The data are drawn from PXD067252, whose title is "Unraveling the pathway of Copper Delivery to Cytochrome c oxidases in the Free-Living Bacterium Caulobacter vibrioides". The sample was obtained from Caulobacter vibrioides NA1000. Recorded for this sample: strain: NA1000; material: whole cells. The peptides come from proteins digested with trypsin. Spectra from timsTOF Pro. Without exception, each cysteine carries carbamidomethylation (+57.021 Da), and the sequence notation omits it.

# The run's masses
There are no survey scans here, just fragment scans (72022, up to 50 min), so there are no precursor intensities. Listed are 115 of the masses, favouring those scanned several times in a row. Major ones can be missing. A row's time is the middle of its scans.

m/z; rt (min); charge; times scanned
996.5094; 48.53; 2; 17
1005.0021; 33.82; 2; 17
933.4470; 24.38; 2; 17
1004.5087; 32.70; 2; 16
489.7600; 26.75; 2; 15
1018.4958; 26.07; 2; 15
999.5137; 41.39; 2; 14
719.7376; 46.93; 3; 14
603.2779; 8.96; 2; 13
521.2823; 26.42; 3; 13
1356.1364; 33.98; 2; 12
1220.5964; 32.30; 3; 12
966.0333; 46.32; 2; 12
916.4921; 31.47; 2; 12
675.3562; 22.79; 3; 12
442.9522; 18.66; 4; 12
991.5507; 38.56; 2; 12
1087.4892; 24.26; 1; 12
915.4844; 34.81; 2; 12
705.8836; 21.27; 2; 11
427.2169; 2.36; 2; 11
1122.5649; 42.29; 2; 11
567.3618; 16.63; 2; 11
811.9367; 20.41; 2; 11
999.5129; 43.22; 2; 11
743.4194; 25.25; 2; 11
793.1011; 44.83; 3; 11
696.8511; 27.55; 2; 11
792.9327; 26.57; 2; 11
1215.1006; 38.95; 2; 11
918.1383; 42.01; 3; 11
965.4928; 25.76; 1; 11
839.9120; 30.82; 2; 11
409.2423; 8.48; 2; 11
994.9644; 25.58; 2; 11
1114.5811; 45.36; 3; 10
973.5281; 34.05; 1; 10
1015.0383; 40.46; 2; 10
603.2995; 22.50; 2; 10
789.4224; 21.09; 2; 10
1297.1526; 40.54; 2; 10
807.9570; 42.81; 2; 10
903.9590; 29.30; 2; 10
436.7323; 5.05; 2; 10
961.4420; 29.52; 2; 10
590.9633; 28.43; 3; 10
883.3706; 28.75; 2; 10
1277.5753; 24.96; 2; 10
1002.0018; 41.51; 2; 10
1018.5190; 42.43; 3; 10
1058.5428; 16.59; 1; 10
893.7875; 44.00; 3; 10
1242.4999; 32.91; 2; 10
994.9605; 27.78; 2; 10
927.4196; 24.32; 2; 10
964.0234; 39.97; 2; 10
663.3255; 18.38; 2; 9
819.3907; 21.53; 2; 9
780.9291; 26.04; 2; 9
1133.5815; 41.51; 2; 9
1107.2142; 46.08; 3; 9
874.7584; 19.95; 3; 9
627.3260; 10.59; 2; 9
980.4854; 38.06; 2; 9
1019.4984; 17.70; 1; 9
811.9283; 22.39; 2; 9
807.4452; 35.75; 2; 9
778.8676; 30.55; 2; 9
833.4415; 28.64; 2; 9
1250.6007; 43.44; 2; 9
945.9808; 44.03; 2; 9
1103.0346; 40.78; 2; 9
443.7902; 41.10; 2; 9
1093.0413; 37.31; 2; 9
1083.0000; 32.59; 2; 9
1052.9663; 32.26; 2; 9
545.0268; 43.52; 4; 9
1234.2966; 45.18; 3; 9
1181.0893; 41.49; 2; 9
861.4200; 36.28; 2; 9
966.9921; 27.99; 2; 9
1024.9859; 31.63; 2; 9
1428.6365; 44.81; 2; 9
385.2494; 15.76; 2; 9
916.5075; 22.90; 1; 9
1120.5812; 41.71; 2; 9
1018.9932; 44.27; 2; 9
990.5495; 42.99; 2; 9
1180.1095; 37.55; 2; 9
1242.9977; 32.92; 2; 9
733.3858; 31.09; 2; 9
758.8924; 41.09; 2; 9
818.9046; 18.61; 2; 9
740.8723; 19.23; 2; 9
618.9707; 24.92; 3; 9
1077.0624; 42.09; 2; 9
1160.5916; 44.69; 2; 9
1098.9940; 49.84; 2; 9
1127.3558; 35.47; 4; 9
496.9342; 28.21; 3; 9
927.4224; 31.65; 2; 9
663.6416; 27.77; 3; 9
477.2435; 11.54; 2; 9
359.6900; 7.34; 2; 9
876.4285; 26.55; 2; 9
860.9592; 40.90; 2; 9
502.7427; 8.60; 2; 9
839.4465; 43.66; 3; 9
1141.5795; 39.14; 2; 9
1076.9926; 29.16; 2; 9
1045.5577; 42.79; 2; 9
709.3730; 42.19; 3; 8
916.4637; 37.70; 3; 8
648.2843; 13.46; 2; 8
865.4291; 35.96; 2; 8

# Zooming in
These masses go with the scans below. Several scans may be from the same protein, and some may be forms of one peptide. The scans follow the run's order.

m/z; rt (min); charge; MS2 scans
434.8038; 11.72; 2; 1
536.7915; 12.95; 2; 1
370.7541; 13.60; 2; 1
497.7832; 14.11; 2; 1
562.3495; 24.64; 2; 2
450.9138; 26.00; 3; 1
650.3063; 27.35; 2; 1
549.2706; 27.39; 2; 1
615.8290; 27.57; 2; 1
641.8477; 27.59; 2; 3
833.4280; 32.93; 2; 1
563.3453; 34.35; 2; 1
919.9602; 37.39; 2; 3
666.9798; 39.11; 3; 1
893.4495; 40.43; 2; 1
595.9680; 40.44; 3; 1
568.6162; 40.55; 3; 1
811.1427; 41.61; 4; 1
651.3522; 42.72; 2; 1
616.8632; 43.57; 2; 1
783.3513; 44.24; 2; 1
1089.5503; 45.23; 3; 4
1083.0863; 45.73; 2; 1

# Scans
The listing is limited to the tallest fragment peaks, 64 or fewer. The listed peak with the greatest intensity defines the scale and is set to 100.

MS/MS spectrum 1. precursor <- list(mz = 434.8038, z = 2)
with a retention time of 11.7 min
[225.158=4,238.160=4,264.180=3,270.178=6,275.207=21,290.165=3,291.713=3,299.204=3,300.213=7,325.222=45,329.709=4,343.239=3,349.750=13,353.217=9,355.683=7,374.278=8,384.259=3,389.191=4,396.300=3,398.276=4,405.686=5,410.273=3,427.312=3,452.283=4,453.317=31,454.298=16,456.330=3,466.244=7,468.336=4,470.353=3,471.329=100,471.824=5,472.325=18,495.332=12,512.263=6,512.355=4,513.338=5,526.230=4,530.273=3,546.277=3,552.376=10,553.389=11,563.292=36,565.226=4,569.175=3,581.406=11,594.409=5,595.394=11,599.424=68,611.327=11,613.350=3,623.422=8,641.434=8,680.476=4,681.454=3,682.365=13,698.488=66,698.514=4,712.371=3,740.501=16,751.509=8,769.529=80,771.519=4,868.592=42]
Peak assignments:
275.207: y2
374.278: y3
471.329: y4
599.424: y5
300.213: y5++
698.488: y6
349.750: y6++
769.529: y7
270.178: b3
398.276: b4
495.332: b5
594.409: b6
453.317: y4-H2O
454.298: y4-NH3
681.454: y6-NH3
868.592: prec
325.222: internal VKP
Potential peptides: {"VAVKPVKK": "99%"}
From: GTPase Der (der, A0A0H3CA55)

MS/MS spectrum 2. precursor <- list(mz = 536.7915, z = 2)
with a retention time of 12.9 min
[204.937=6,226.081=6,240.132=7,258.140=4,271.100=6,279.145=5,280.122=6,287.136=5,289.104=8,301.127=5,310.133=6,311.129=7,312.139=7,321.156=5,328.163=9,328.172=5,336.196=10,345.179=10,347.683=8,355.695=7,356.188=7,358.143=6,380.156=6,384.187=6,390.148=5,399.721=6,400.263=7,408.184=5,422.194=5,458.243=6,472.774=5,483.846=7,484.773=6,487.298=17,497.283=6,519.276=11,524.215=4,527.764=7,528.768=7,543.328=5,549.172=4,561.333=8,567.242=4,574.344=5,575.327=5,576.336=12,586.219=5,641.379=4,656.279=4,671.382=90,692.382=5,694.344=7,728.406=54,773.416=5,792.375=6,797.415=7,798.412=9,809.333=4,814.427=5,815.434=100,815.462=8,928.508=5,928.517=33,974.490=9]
Peak assignments:
400.263: y3
487.298: y4
671.382: y6
336.196: y6++
728.406: y7
815.434: y8
928.517: y9
258.140: b3
345.179: b4
355.695: y7-H2O++
356.188: y7-NH3++
797.415: y8-H2O
798.412: y8-NH3
240.132: b3-H2O
384.187: b5-H2O
Potential peptides: {"SGISGPSSKPR": "99%"}
From: FlhB-like flagellar protein (CCNA_01984, A0A0H3C9K5)

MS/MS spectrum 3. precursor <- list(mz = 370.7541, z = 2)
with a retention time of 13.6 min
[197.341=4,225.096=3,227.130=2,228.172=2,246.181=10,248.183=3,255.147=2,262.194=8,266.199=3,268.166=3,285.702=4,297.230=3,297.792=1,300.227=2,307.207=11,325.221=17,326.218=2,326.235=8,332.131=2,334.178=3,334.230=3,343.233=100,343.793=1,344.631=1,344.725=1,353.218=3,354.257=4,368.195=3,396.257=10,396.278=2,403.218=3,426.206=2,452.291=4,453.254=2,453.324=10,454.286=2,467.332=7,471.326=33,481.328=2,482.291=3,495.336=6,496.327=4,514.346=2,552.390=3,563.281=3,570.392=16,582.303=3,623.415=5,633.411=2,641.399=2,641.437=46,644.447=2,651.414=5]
Against scan 1, the neutral mass is about 128.10 Da lighter. The peaks in common include that scan's b5. Shifted by that mass, divided by the ion's charge: that scan's y3 to 246.181 (y2 here), y4 to 343.233 (y3 here), y5 to 471.326 (y4 here), y6 to 570.392 (y5 here), y6++ to 285.702 (y5++ here).
Peak assignments:
246.181: y2
343.233: y3
471.326: y4
570.392: y5
285.702: y5++
641.437: y6
495.336: b5
228.172: y2-H2O
325.221: y3-H2O
467.332: a5
Potential peptides: {"VAVKPVK": "98%"}
From: GTPase Der (der, A0A0H3CA55)

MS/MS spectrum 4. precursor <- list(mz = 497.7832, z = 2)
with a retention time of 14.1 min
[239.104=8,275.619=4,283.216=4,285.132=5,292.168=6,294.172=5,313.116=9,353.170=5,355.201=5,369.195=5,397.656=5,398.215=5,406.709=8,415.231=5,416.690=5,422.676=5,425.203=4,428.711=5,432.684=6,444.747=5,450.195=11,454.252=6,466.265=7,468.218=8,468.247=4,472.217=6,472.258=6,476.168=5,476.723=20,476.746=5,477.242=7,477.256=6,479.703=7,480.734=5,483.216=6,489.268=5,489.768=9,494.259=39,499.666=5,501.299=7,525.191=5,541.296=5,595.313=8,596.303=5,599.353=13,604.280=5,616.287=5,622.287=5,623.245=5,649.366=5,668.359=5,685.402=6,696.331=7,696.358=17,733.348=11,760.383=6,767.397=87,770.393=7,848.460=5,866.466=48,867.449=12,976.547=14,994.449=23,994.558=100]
Peak assignments:
494.259: y4
595.313: y5
696.358: y6
767.397: y7
866.466: y8
501.299: b5
848.460: b8
292.168: y2-H2O
477.242: y4-NH3
668.359: b7-NH3
489.268: prec-NH3++
994.558: prec
Potential peptides: {"KVATTPSYK": "99%"}
From: GTPase Der (der, A0A0H3CA55)

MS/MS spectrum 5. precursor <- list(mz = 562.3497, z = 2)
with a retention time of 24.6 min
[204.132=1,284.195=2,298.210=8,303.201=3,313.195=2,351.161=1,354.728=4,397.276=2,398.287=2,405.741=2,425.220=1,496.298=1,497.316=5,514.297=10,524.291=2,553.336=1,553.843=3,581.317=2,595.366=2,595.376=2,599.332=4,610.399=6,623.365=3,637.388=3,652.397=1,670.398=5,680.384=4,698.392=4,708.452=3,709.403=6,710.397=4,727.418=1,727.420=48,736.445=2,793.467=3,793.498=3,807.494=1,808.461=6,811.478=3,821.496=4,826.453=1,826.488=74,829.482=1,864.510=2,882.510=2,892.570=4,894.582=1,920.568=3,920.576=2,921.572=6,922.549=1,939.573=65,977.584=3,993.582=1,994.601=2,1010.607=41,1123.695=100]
Peak assignments:
204.132: y2
303.201: y3
514.297: y5
670.398: y6
727.420: y7
826.488: y8
939.573: y9
1010.607: y10
298.210: b3
397.276: b4
610.399: b6
821.496: b8
920.568: b9
977.584: b10
710.397: y7-NH3
922.549: y9-NH3
993.582: y10-NH3
793.498: a8
892.570: a9
553.336: prec-H2O++
553.843: prec-NH3++
1123.695: prec
284.195: internal AIV
313.195: internal VGR
Potential peptides: {"LAIVGRPNVGK": "99%"}
From: GTPase Der (der, A0A0H3CA55)

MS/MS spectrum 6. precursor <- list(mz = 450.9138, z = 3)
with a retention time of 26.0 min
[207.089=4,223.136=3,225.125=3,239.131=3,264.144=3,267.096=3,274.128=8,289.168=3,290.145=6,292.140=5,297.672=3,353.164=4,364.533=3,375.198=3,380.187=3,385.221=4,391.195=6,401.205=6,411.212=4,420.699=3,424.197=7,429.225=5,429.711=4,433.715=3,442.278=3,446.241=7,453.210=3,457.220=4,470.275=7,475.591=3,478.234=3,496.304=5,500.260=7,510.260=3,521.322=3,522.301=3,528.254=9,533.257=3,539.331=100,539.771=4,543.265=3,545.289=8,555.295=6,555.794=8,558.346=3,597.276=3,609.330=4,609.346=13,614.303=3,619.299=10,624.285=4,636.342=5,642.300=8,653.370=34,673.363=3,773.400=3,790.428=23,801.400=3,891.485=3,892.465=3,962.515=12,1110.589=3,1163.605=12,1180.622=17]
Peak assignments:
442.278: y4
539.331: y5
653.370: y6
790.428: y7
891.485: y8
446.241: y8++
962.515: y9
555.295: y10++
1180.622: y11
521.322: y5-H2O
522.301: y5-NH3
636.342: y6-NH3
773.400: y7-NH3
1163.605: y11-NH3
391.195: internal AFAT
424.197: internal ATHN
457.220: internal FATH
Potential peptides: {"AVAFATHNPT(-h2o)LAR": "85%"}
From: GntR family transcriptional regulator (CCNA_00928, A0A0H3C4Y8)

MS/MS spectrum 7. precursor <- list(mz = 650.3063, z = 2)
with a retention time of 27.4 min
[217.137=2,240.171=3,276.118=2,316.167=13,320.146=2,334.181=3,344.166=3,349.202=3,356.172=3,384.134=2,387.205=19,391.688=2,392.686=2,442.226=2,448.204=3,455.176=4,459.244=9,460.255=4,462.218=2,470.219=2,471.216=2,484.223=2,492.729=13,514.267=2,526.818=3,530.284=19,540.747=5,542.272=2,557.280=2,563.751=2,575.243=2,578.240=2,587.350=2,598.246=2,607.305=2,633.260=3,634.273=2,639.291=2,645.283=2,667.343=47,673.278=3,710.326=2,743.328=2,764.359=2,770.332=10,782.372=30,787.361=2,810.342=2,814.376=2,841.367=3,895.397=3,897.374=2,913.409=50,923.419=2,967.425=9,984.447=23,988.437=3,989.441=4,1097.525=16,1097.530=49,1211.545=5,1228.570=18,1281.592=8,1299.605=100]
Peak assignments:
459.244: y3
530.284: y4
667.343: y5
782.372: y6
391.688: y6++
913.409: y7
984.447: y8
492.729: y8++
1097.530: y9
1228.570: y10
316.167: b3
387.205: b4
770.332: b7
841.367: b8
988.437: b9
442.226: y3-NH3
764.359: y6-H2O
895.397: y7-H2O
448.204: y7-H2O++
967.425: y8-NH3
1211.545: y10-NH3
1299.605: prec
356.172: internal HAF
384.134: internal MDH
Potential peptides: {"AMLAMDHAFHR": "99%"}
From: GntR family transcriptional regulator (CCNA_00928, A0A0H3C4Y8)

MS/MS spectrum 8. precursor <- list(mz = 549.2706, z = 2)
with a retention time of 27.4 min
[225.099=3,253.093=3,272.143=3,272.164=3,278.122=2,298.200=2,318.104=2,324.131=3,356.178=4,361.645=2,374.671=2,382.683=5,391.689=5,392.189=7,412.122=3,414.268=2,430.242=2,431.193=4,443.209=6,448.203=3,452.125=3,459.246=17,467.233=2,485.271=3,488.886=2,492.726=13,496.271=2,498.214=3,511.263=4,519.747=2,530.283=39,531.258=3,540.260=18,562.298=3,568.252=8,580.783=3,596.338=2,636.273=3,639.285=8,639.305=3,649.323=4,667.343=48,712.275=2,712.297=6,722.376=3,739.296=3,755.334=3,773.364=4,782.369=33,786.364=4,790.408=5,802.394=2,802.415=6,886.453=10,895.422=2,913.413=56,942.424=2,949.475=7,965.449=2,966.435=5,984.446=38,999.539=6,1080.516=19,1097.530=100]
Compared with scan 7, the neutral mass is about 202.07 Da lighter. The peaks in common include that scan's y3, y4, y5, y6, y6++, y7, y8 and y8++. Shifted by that mass: that scan's b7 to 568.252 (b5 here), b8 to 639.285 (b6 here), b9 to 786.364 (b7 here).
Peak assignments:
459.246: y3
530.283: y4
667.343: y5
782.369: y6
391.689: y6++
913.413: y7
984.446: y8
492.726: y8++
431.193: b4
568.252: b5
639.285: b6
786.364: b7
382.683: y6-H2O++
448.203: y7-H2O++
966.435: y8-H2O
540.260: prec-H2O++
1097.530: prec
225.099: internal DH-CO
253.093: internal DH
324.131: internal DHA
Potential peptides: {"LAMDHAFHR": "99%"}
From: GntR family transcriptional regulator (CCNA_00928, A0A0H3C4Y8)

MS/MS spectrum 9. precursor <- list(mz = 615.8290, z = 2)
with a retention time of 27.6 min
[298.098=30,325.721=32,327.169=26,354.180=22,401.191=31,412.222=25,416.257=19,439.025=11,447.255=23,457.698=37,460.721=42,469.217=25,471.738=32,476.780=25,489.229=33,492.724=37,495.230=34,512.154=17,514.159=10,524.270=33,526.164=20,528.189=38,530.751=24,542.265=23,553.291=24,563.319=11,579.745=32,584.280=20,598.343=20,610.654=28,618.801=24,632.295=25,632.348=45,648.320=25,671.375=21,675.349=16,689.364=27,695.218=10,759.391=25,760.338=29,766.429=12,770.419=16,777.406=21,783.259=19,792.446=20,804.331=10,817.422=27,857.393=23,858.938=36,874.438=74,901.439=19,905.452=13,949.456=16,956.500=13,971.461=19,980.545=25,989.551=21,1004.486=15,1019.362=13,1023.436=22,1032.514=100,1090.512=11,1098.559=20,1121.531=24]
Peak assignments:
632.348: y5
689.364: y6
817.422: y7
874.438: y8
1032.514: y10
Potential peptides: {"VVASGQGWIGEK": "90%"}
From: FlhB-like flagellar protein (CCNA_01984, A0A0H3C9K5)

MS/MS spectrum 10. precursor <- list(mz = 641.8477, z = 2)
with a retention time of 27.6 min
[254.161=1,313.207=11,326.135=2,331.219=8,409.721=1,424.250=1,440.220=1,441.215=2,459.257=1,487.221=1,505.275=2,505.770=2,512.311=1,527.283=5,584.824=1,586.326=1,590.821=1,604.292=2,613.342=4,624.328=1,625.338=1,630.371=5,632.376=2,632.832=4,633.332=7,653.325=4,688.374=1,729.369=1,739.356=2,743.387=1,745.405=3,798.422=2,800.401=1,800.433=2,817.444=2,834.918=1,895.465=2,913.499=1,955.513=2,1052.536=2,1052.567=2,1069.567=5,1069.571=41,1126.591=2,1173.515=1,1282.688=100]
Peak assignments:
331.219: y2
630.371: y5
745.405: y6
1069.571: y10
584.824: y11++
653.325: b7
313.207: y2-H2O
613.342: y5-NH3
798.422: y7-H2O
1052.536: y10-NH3
632.832: prec-H2O++
633.332: prec-NH3++
1282.688: prec
Potential peptides: {"NVPGVADLADRR": "90%"}
From: ER-bound oxygenase mpaB/mpaB'/Rubber oxygenase catalytic domain-containing protein (CCNA_00958, A0A0H3C887)

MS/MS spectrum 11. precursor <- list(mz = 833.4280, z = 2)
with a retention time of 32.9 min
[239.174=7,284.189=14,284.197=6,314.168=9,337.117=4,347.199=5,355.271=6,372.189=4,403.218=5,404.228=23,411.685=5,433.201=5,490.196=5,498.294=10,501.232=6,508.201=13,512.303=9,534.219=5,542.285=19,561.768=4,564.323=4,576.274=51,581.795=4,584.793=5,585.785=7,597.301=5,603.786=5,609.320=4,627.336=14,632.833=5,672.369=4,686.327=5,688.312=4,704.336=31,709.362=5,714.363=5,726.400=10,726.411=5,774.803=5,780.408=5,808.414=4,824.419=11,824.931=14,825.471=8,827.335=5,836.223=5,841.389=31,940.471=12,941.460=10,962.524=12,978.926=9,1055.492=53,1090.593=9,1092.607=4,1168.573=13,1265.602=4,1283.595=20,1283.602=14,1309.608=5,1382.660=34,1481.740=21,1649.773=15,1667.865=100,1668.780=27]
Peak assignments:
347.199: y3
404.228: y4
576.274: y6
704.336: y7
841.389: y8
940.471: y9
1055.492: y10
1168.573: y11
584.793: y11++
1283.595: y12
1382.660: y13
1481.740: y14
284.197: b3
498.294: b5
726.400: b7
825.471: b8
962.524: b9
1090.593: b10
501.232: y5-H2O
686.327: y7-H2O
1265.602: y12-H2O
824.419: prec-H2O++
824.931: prec-NH3++
Potential peptides: {"ALVVDLDVHQGDGTAR": "99%"}
From: Deacetylase (CCNA_03763, A0A0H3CD28)

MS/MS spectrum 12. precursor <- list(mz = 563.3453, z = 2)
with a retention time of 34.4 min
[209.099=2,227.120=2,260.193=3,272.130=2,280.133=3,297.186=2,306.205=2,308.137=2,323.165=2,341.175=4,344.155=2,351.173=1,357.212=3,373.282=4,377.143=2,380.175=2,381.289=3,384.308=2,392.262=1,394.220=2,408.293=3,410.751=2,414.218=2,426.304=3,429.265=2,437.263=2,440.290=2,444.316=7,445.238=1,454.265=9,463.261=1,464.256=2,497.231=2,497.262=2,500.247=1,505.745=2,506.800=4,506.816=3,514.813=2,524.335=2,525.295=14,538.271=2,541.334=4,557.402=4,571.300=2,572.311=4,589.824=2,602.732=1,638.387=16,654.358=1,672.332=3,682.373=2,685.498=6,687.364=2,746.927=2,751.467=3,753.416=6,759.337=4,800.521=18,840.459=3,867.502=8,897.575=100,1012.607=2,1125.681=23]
Peak assignments:
260.193: y2
373.282: y3
444.316: y4
557.402: y5
685.498: y6
800.521: y7
897.575: y8
1012.607: y9
506.800: y9++
682.373: b6
753.416: b7
426.304: y4-H2O
440.290: y8-H2O++
1125.681: prec
357.212: internal DKL
454.265: internal PDKL
638.387: internal PDKLAL
Potential peptides: {"LDPDKLALIK": "99%"}
From: ER-bound oxygenase mpaB/mpaB'/Rubber oxygenase catalytic domain-containing protein (CCNA_00958, A0A0H3C887)

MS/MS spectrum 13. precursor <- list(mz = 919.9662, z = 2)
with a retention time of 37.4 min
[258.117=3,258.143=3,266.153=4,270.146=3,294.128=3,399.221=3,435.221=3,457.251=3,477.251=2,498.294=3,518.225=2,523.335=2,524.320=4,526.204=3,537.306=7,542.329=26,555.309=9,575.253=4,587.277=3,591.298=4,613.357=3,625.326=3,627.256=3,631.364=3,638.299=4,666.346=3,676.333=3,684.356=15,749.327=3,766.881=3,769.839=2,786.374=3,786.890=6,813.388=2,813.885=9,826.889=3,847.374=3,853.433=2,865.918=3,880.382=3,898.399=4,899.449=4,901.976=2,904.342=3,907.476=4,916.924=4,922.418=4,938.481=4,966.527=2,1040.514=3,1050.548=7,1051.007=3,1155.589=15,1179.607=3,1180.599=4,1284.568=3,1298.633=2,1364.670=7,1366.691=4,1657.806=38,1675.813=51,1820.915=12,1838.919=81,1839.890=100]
Peak assignments:
542.329: y5
613.357: y6
1155.589: y11
786.374: y15++
555.309: b6
684.356: b7
258.143: y2-NH3
477.251: y9-H2O++
1040.514: y10-H2O
1366.691: y13-NH3
537.306: b6-H2O
666.346: b7-H2O
1675.813: b17-NH3
1838.919: prec
399.221: internal PLTS
498.294: internal PLTSV
Potential peptides: {"GPLTSVEPSGDWAPGLQK": "90%"}
From: GntR family transcriptional regulator (CCNA_00928, A0A0H3C4Y8)

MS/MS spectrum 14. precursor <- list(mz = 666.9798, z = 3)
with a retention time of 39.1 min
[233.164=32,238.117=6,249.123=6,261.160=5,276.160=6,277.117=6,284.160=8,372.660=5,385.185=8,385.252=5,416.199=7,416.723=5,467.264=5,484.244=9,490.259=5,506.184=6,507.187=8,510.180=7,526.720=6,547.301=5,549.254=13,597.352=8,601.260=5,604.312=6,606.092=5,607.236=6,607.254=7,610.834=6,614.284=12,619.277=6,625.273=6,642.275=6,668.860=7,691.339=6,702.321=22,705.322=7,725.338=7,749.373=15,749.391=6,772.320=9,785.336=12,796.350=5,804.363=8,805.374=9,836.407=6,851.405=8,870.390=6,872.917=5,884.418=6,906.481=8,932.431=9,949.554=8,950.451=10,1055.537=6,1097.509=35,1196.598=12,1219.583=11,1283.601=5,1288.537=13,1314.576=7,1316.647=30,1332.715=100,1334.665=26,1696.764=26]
Peak assignments:
276.160: y2
484.244: y4
702.321: y6
950.451: y8
1097.509: y9
549.254: y9++
1196.598: y10
1283.601: y11
805.374: y14++
261.160: b2
619.277: b5
416.199: y7-H2O++
932.431: y8-H2O
796.350: y14-H2O++
601.260: b5-H2O
785.336: b7-H2O
884.418: b8-H2O
233.164: a2
284.160: internal PSV
Potential peptides: {"IFENDPSVFTFSMHAEK": "99%"}
From: Deacetylase (CCNA_03763, A0A0H3CD28)

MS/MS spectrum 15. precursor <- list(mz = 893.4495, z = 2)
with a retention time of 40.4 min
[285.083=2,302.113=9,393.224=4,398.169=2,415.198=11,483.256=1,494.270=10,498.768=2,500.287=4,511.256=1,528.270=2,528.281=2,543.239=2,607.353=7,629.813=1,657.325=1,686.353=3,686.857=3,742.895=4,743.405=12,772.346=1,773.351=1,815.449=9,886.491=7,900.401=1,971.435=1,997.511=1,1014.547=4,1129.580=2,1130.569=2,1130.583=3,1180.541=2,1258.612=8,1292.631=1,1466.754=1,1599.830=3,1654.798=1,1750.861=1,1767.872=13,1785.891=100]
Peak assignments:
393.224: y3
494.270: y4
607.353: y5
815.449: y7
886.491: y8
1014.547: y9
1129.580: y10
1258.612: y11
629.813: y11++
686.353: y12++
742.895: y13++
1599.830: y14
302.113: b2
415.198: b3
528.281: b4
657.325: b5
772.346: b6
900.401: b7
971.435: b8
1292.631: b11
997.511: y9-NH3
498.768: y9-H2O++
1466.754: y13-H2O
500.287: a4
1785.891: prec
686.857: y12++ 13C
1130.583: y10 13C
Potential peptides: {"WDLIEDQAAHLTAFR": "99%"}
From: GTPase Der (der, A0A0H3CA55)

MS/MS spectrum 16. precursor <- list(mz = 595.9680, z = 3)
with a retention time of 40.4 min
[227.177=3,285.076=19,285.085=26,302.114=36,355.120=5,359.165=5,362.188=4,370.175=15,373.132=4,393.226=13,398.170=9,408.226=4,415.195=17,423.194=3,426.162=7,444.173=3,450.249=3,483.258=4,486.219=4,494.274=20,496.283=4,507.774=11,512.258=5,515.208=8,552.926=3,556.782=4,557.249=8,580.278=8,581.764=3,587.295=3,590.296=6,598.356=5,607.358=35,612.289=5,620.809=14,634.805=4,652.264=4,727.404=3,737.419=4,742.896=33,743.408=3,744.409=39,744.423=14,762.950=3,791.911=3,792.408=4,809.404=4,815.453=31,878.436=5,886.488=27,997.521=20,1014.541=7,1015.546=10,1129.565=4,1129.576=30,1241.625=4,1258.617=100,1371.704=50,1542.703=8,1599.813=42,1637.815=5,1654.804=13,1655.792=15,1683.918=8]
The same neutral mass as scan 15, at another charge and at about the same time. Shared peaks include scan 15's y5, y7, y8, y9, y10, y11, y13++ and y14.
Peak assignments:
393.226: y3
494.274: y4
607.358: y5
744.409: y6
815.453: y7
408.226: y7++
886.488: y8
1014.541: y9
507.774: y9++
1129.576: y10
1258.617: y11
1371.704: y12
742.896: y13++
1599.813: y14
302.114: b2
415.195: b3
997.521: y9-NH3
556.782: y10-NH3++
620.809: y11-H2O++
581.764: b10-NH3++
590.296: prec-NH3+++
227.177: internal LI
373.132: internal EDQ
444.173: internal EDQA
486.219: internal IEDQ
Potential peptides: {"WDLIEDQAAHLTAFR": "99%"}
From: GTPase Der (der, A0A0H3CA55)

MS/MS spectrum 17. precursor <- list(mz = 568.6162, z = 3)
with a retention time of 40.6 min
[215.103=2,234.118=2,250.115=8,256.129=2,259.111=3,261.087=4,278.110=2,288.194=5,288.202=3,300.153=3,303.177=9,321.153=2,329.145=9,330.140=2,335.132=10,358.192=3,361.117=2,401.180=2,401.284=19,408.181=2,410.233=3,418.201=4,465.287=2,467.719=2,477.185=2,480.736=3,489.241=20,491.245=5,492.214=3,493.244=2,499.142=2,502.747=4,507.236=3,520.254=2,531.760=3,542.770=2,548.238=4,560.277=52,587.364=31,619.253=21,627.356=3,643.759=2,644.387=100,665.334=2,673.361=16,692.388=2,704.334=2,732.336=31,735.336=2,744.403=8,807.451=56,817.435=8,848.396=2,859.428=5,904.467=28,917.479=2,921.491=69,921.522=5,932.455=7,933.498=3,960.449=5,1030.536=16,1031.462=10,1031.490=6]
Peak assignments:
303.177: y3
418.201: y4
489.241: y5
560.277: y6
673.361: y7
744.403: y8
859.428: y9
619.253: b5
732.336: b6
960.449: b8
480.736: b8++
1031.490: b9
401.180: y4-NH3
507.236: b9-H2O++
932.455: a8
Potential peptides: {"MRTDDLIDALAADAGR": "99%"}
From: Anti-sigma-F factor NrsF (nrsF, A0A0H3CC47)
Probable co-eluting peptide: DVNYGWLIR [z=2] - b2 215.103, y2 288.202, b3 329.145, y4 587.364, y5 644.387, y6 807.451, b7 848.396, y7 921.491

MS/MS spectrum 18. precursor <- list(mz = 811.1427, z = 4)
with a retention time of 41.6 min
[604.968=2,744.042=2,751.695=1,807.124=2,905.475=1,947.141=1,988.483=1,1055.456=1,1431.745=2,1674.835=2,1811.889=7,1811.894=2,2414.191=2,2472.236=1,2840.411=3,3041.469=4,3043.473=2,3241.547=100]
Peak assignments:
1431.745: y12
1674.835: y15
1811.889: y16
2472.236: y22
947.141: y25+++
3041.469: y27
1055.456: b10
3241.547: prec
Potential peptides: {"AEMAETHGVEVLYHGADMTRPIEIADMVR": "90%"}
From: D-xylose 1-dehydrogenase (CCNA_03495, A0A0H3CDF4)

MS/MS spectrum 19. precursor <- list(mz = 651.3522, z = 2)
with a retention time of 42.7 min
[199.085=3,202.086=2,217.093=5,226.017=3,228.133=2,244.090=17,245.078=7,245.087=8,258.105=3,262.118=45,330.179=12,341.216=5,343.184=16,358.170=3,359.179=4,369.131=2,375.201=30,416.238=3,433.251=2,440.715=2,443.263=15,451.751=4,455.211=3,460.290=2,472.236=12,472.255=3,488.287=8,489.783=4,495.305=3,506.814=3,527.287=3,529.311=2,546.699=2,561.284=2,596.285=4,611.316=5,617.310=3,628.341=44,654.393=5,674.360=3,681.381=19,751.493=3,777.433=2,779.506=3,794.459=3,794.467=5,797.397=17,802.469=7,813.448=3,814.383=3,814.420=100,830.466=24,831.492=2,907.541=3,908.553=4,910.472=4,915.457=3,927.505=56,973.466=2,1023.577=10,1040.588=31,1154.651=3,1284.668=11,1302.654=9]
Peak assignments: no ion series assigned
Potential peptides: no confident match

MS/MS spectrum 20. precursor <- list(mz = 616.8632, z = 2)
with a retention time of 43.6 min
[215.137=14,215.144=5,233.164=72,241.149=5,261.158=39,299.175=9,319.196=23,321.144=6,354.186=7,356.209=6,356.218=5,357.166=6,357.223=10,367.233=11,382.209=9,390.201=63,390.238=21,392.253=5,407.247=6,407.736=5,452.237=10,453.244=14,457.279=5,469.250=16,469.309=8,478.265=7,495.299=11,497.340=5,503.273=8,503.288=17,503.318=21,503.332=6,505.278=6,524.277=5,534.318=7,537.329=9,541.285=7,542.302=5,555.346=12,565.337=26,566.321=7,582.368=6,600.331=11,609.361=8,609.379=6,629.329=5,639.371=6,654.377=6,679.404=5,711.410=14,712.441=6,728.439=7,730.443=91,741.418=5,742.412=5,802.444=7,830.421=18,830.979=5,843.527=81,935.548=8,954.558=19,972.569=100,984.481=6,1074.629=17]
Peak assignments:
319.196: y3
390.238: y4
503.318: y5
730.443: y7
843.527: y8
972.569: y9
261.158: b2
390.201: b3
503.288: b4
600.331: y6-NH3
954.558: y9-H2O
233.164: a2
356.218: internal IEL
Potential peptides: {"FIELLNLATAK": "99%"}
From: Uncharacterized protein (CCNA_01142, A0A0H3C7E6)

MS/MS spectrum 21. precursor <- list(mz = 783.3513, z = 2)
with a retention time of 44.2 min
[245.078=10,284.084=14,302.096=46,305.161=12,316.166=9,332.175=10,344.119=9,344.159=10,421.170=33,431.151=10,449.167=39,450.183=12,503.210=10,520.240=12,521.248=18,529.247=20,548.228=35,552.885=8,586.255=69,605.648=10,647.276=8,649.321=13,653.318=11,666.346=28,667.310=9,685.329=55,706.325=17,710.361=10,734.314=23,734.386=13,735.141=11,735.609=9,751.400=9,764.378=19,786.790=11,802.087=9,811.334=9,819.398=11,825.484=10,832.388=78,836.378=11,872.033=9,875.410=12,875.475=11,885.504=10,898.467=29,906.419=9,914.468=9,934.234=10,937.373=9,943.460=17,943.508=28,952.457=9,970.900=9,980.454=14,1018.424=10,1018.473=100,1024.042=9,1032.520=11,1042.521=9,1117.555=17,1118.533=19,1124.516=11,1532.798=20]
Peak assignments:
344.159: y3
586.255: y7
685.329: y8
832.388: y9
1018.473: y10
1117.555: y11
245.078: b2
302.096: b3
449.167: b4
548.228: b5
734.314: b6
980.454: b8
667.310: y8-H2O
284.084: b3-H2O
431.151: b4-H2O
421.170: a4
520.240: a5
952.457: a8
Potential peptides: {"DEGFVWFVGGGASTH": "99%"}
From: Uncharacterized protein (CCNA_01142, A0A0H3C7E6)

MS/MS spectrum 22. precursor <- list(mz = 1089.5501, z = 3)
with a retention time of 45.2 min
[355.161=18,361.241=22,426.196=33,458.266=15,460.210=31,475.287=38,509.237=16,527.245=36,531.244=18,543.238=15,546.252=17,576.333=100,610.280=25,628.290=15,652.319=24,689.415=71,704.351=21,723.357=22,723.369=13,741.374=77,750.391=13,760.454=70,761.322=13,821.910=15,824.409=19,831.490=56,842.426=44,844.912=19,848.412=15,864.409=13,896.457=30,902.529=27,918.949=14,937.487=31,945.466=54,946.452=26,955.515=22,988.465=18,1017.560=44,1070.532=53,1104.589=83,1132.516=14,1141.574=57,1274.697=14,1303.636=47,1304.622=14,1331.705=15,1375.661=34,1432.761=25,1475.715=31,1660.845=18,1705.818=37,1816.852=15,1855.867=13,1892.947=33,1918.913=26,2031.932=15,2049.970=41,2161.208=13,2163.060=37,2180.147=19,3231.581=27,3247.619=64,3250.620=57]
Peak assignments: no ion series assigned
Potential peptides: unknown
Several fragments fit a peptide of similar m/z: APDAATTLTLDAYATQTQTGGLSDAAALTNTLK [z=3] - b4 355.161, b5 426.196, y4 475.287, b6 527.245, y5 576.333, b7 628.290, y6 689.415, b8 741.374, y7 760.454, y8 831.490, b9 842.426, y9 902.529, b10 955.515, y10 1017.560, b11 1070.532, y11 1104.589, b12 1141.574, y13 1274.697, y15 1432.761, b17 1705.818

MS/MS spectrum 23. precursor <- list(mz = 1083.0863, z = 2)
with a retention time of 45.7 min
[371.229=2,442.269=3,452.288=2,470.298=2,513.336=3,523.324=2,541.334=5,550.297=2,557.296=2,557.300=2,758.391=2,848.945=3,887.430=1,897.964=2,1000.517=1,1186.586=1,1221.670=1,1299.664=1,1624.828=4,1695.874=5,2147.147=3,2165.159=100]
Peak assignments:
550.297: y4
758.391: y6
887.430: y7
1000.517: y8
1186.586: y10
1299.664: y11
1624.828: y14
1695.874: y15
897.964: y16++
371.229: b4
470.298: b5
541.334: b6
452.288: b5-H2O
523.324: b6-H2O
513.336: a6
2165.159: prec
Potential peptides: {"VGTLVAPLDLGEIEHAFEVR": "90%"}
From: GntR family transcriptional regulator (CCNA_00928, A0A0H3C4Y8)

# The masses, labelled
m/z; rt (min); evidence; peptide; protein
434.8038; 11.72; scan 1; VAVKPVKK; der
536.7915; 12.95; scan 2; SGISGPSSKPR; FlhB-like flagellar protein (A0A0H3C9K5)
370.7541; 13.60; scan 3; VAVKPVK; der
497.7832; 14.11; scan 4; KVATTPSYK; der
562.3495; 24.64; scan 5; LAIVGRPNVGK; der
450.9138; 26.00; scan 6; AVAFATHNPT(-h2o)LAR; GntR family transcriptional regulator (A0A0H3C4Y8)
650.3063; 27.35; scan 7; AMLAMDHAFHR; GntR family transcriptional regulator (A0A0H3C4Y8)
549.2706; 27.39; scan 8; LAMDHAFHR; GntR family transcriptional regulator (A0A0H3C4Y8)
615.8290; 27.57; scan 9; VVASGQGWIGEK; FlhB-like flagellar protein (A0A0H3C9K5)
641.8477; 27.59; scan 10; NVPGVADLADRR; ER-bound oxygenase mpaB/mpaB'/Rubber oxygenase catalytic domain-containing protein (A0A0H3C887)
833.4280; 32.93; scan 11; ALVVDLDVHQGDGTAR; Deacetylase (A0A0H3CD28)
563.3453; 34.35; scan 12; LDPDKLALIK; ER-bound oxygenase mpaB/mpaB'/Rubber oxygenase catalytic domain-containing protein (A0A0H3C887)
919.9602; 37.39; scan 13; GPLTSVEPSGDWAPGLQK; GntR family transcriptional regulator (A0A0H3C4Y8)
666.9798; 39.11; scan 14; IFENDPSVFTFSMHAEK; Deacetylase (A0A0H3CD28)
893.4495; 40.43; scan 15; WDLIEDQAAHLTAFR; der
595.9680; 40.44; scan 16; WDLIEDQAAHLTAFR; der
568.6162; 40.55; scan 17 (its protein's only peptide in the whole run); MRTDDLIDALAADAGR; nrsF (rests on one peptide)
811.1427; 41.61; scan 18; AEMAETHGVEVLYHGADMTRPIEIADMVR; D-xylose 1-dehydrogenase (A0A0H3CDF4)
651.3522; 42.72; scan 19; unassigned; -
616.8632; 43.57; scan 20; FIELLNLATAK; Uncharacterized protein (A0A0H3C7E6)
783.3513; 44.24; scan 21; DEGFVWFVGGGASTH; Uncharacterized protein (A0A0H3C7E6)
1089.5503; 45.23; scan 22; unassigned; -
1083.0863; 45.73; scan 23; VGTLVAPLDLGEIEHAFEVR; GntR family transcriptional regulator (A0A0H3C4Y8)

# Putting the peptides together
- Scans 1, 3, 4, 5, 15 and 16: 5 peptides of GTPase Der (der, A0A0H3CA55). These scans cover residues 5-15, 299-313, 501-508 and 545-553 of its 588 residues.
- Scans 2 and 9: 2 peptides of FlhB-like flagellar protein (CCNA_01984, A0A0H3C9K5). These scans cover residues 2-12 and 27-38 of its 87 residues.
- Scans 6, 7, 8, 13 and 23: 5 peptides of GntR family transcriptional regulator (CCNA_00928, A0A0H3C4Y8). These scans cover residues 3-20, 77-96 and 137-160 of its 224 residues.
- Scans 10 and 12: 2 peptides of ER-bound oxygenase mpaB/mpaB'/Rubber oxygenase catalytic domain-containing protein (CCNA_00958, A0A0H3C887). These scans cover residues 52-61 and 395-406 of its 440 residues.
- Scans 11 and 14: 2 peptides of Deacetylase (CCNA_03763, A0A0H3CD28). These scans cover residues 154-186 of its 304 residues.
- Scans 20 and 21: 2 peptides of Uncharacterized protein (CCNA_01142, A0A0H3C7E6). These scans cover residues 115-125 and 144-158 of its 158 residues.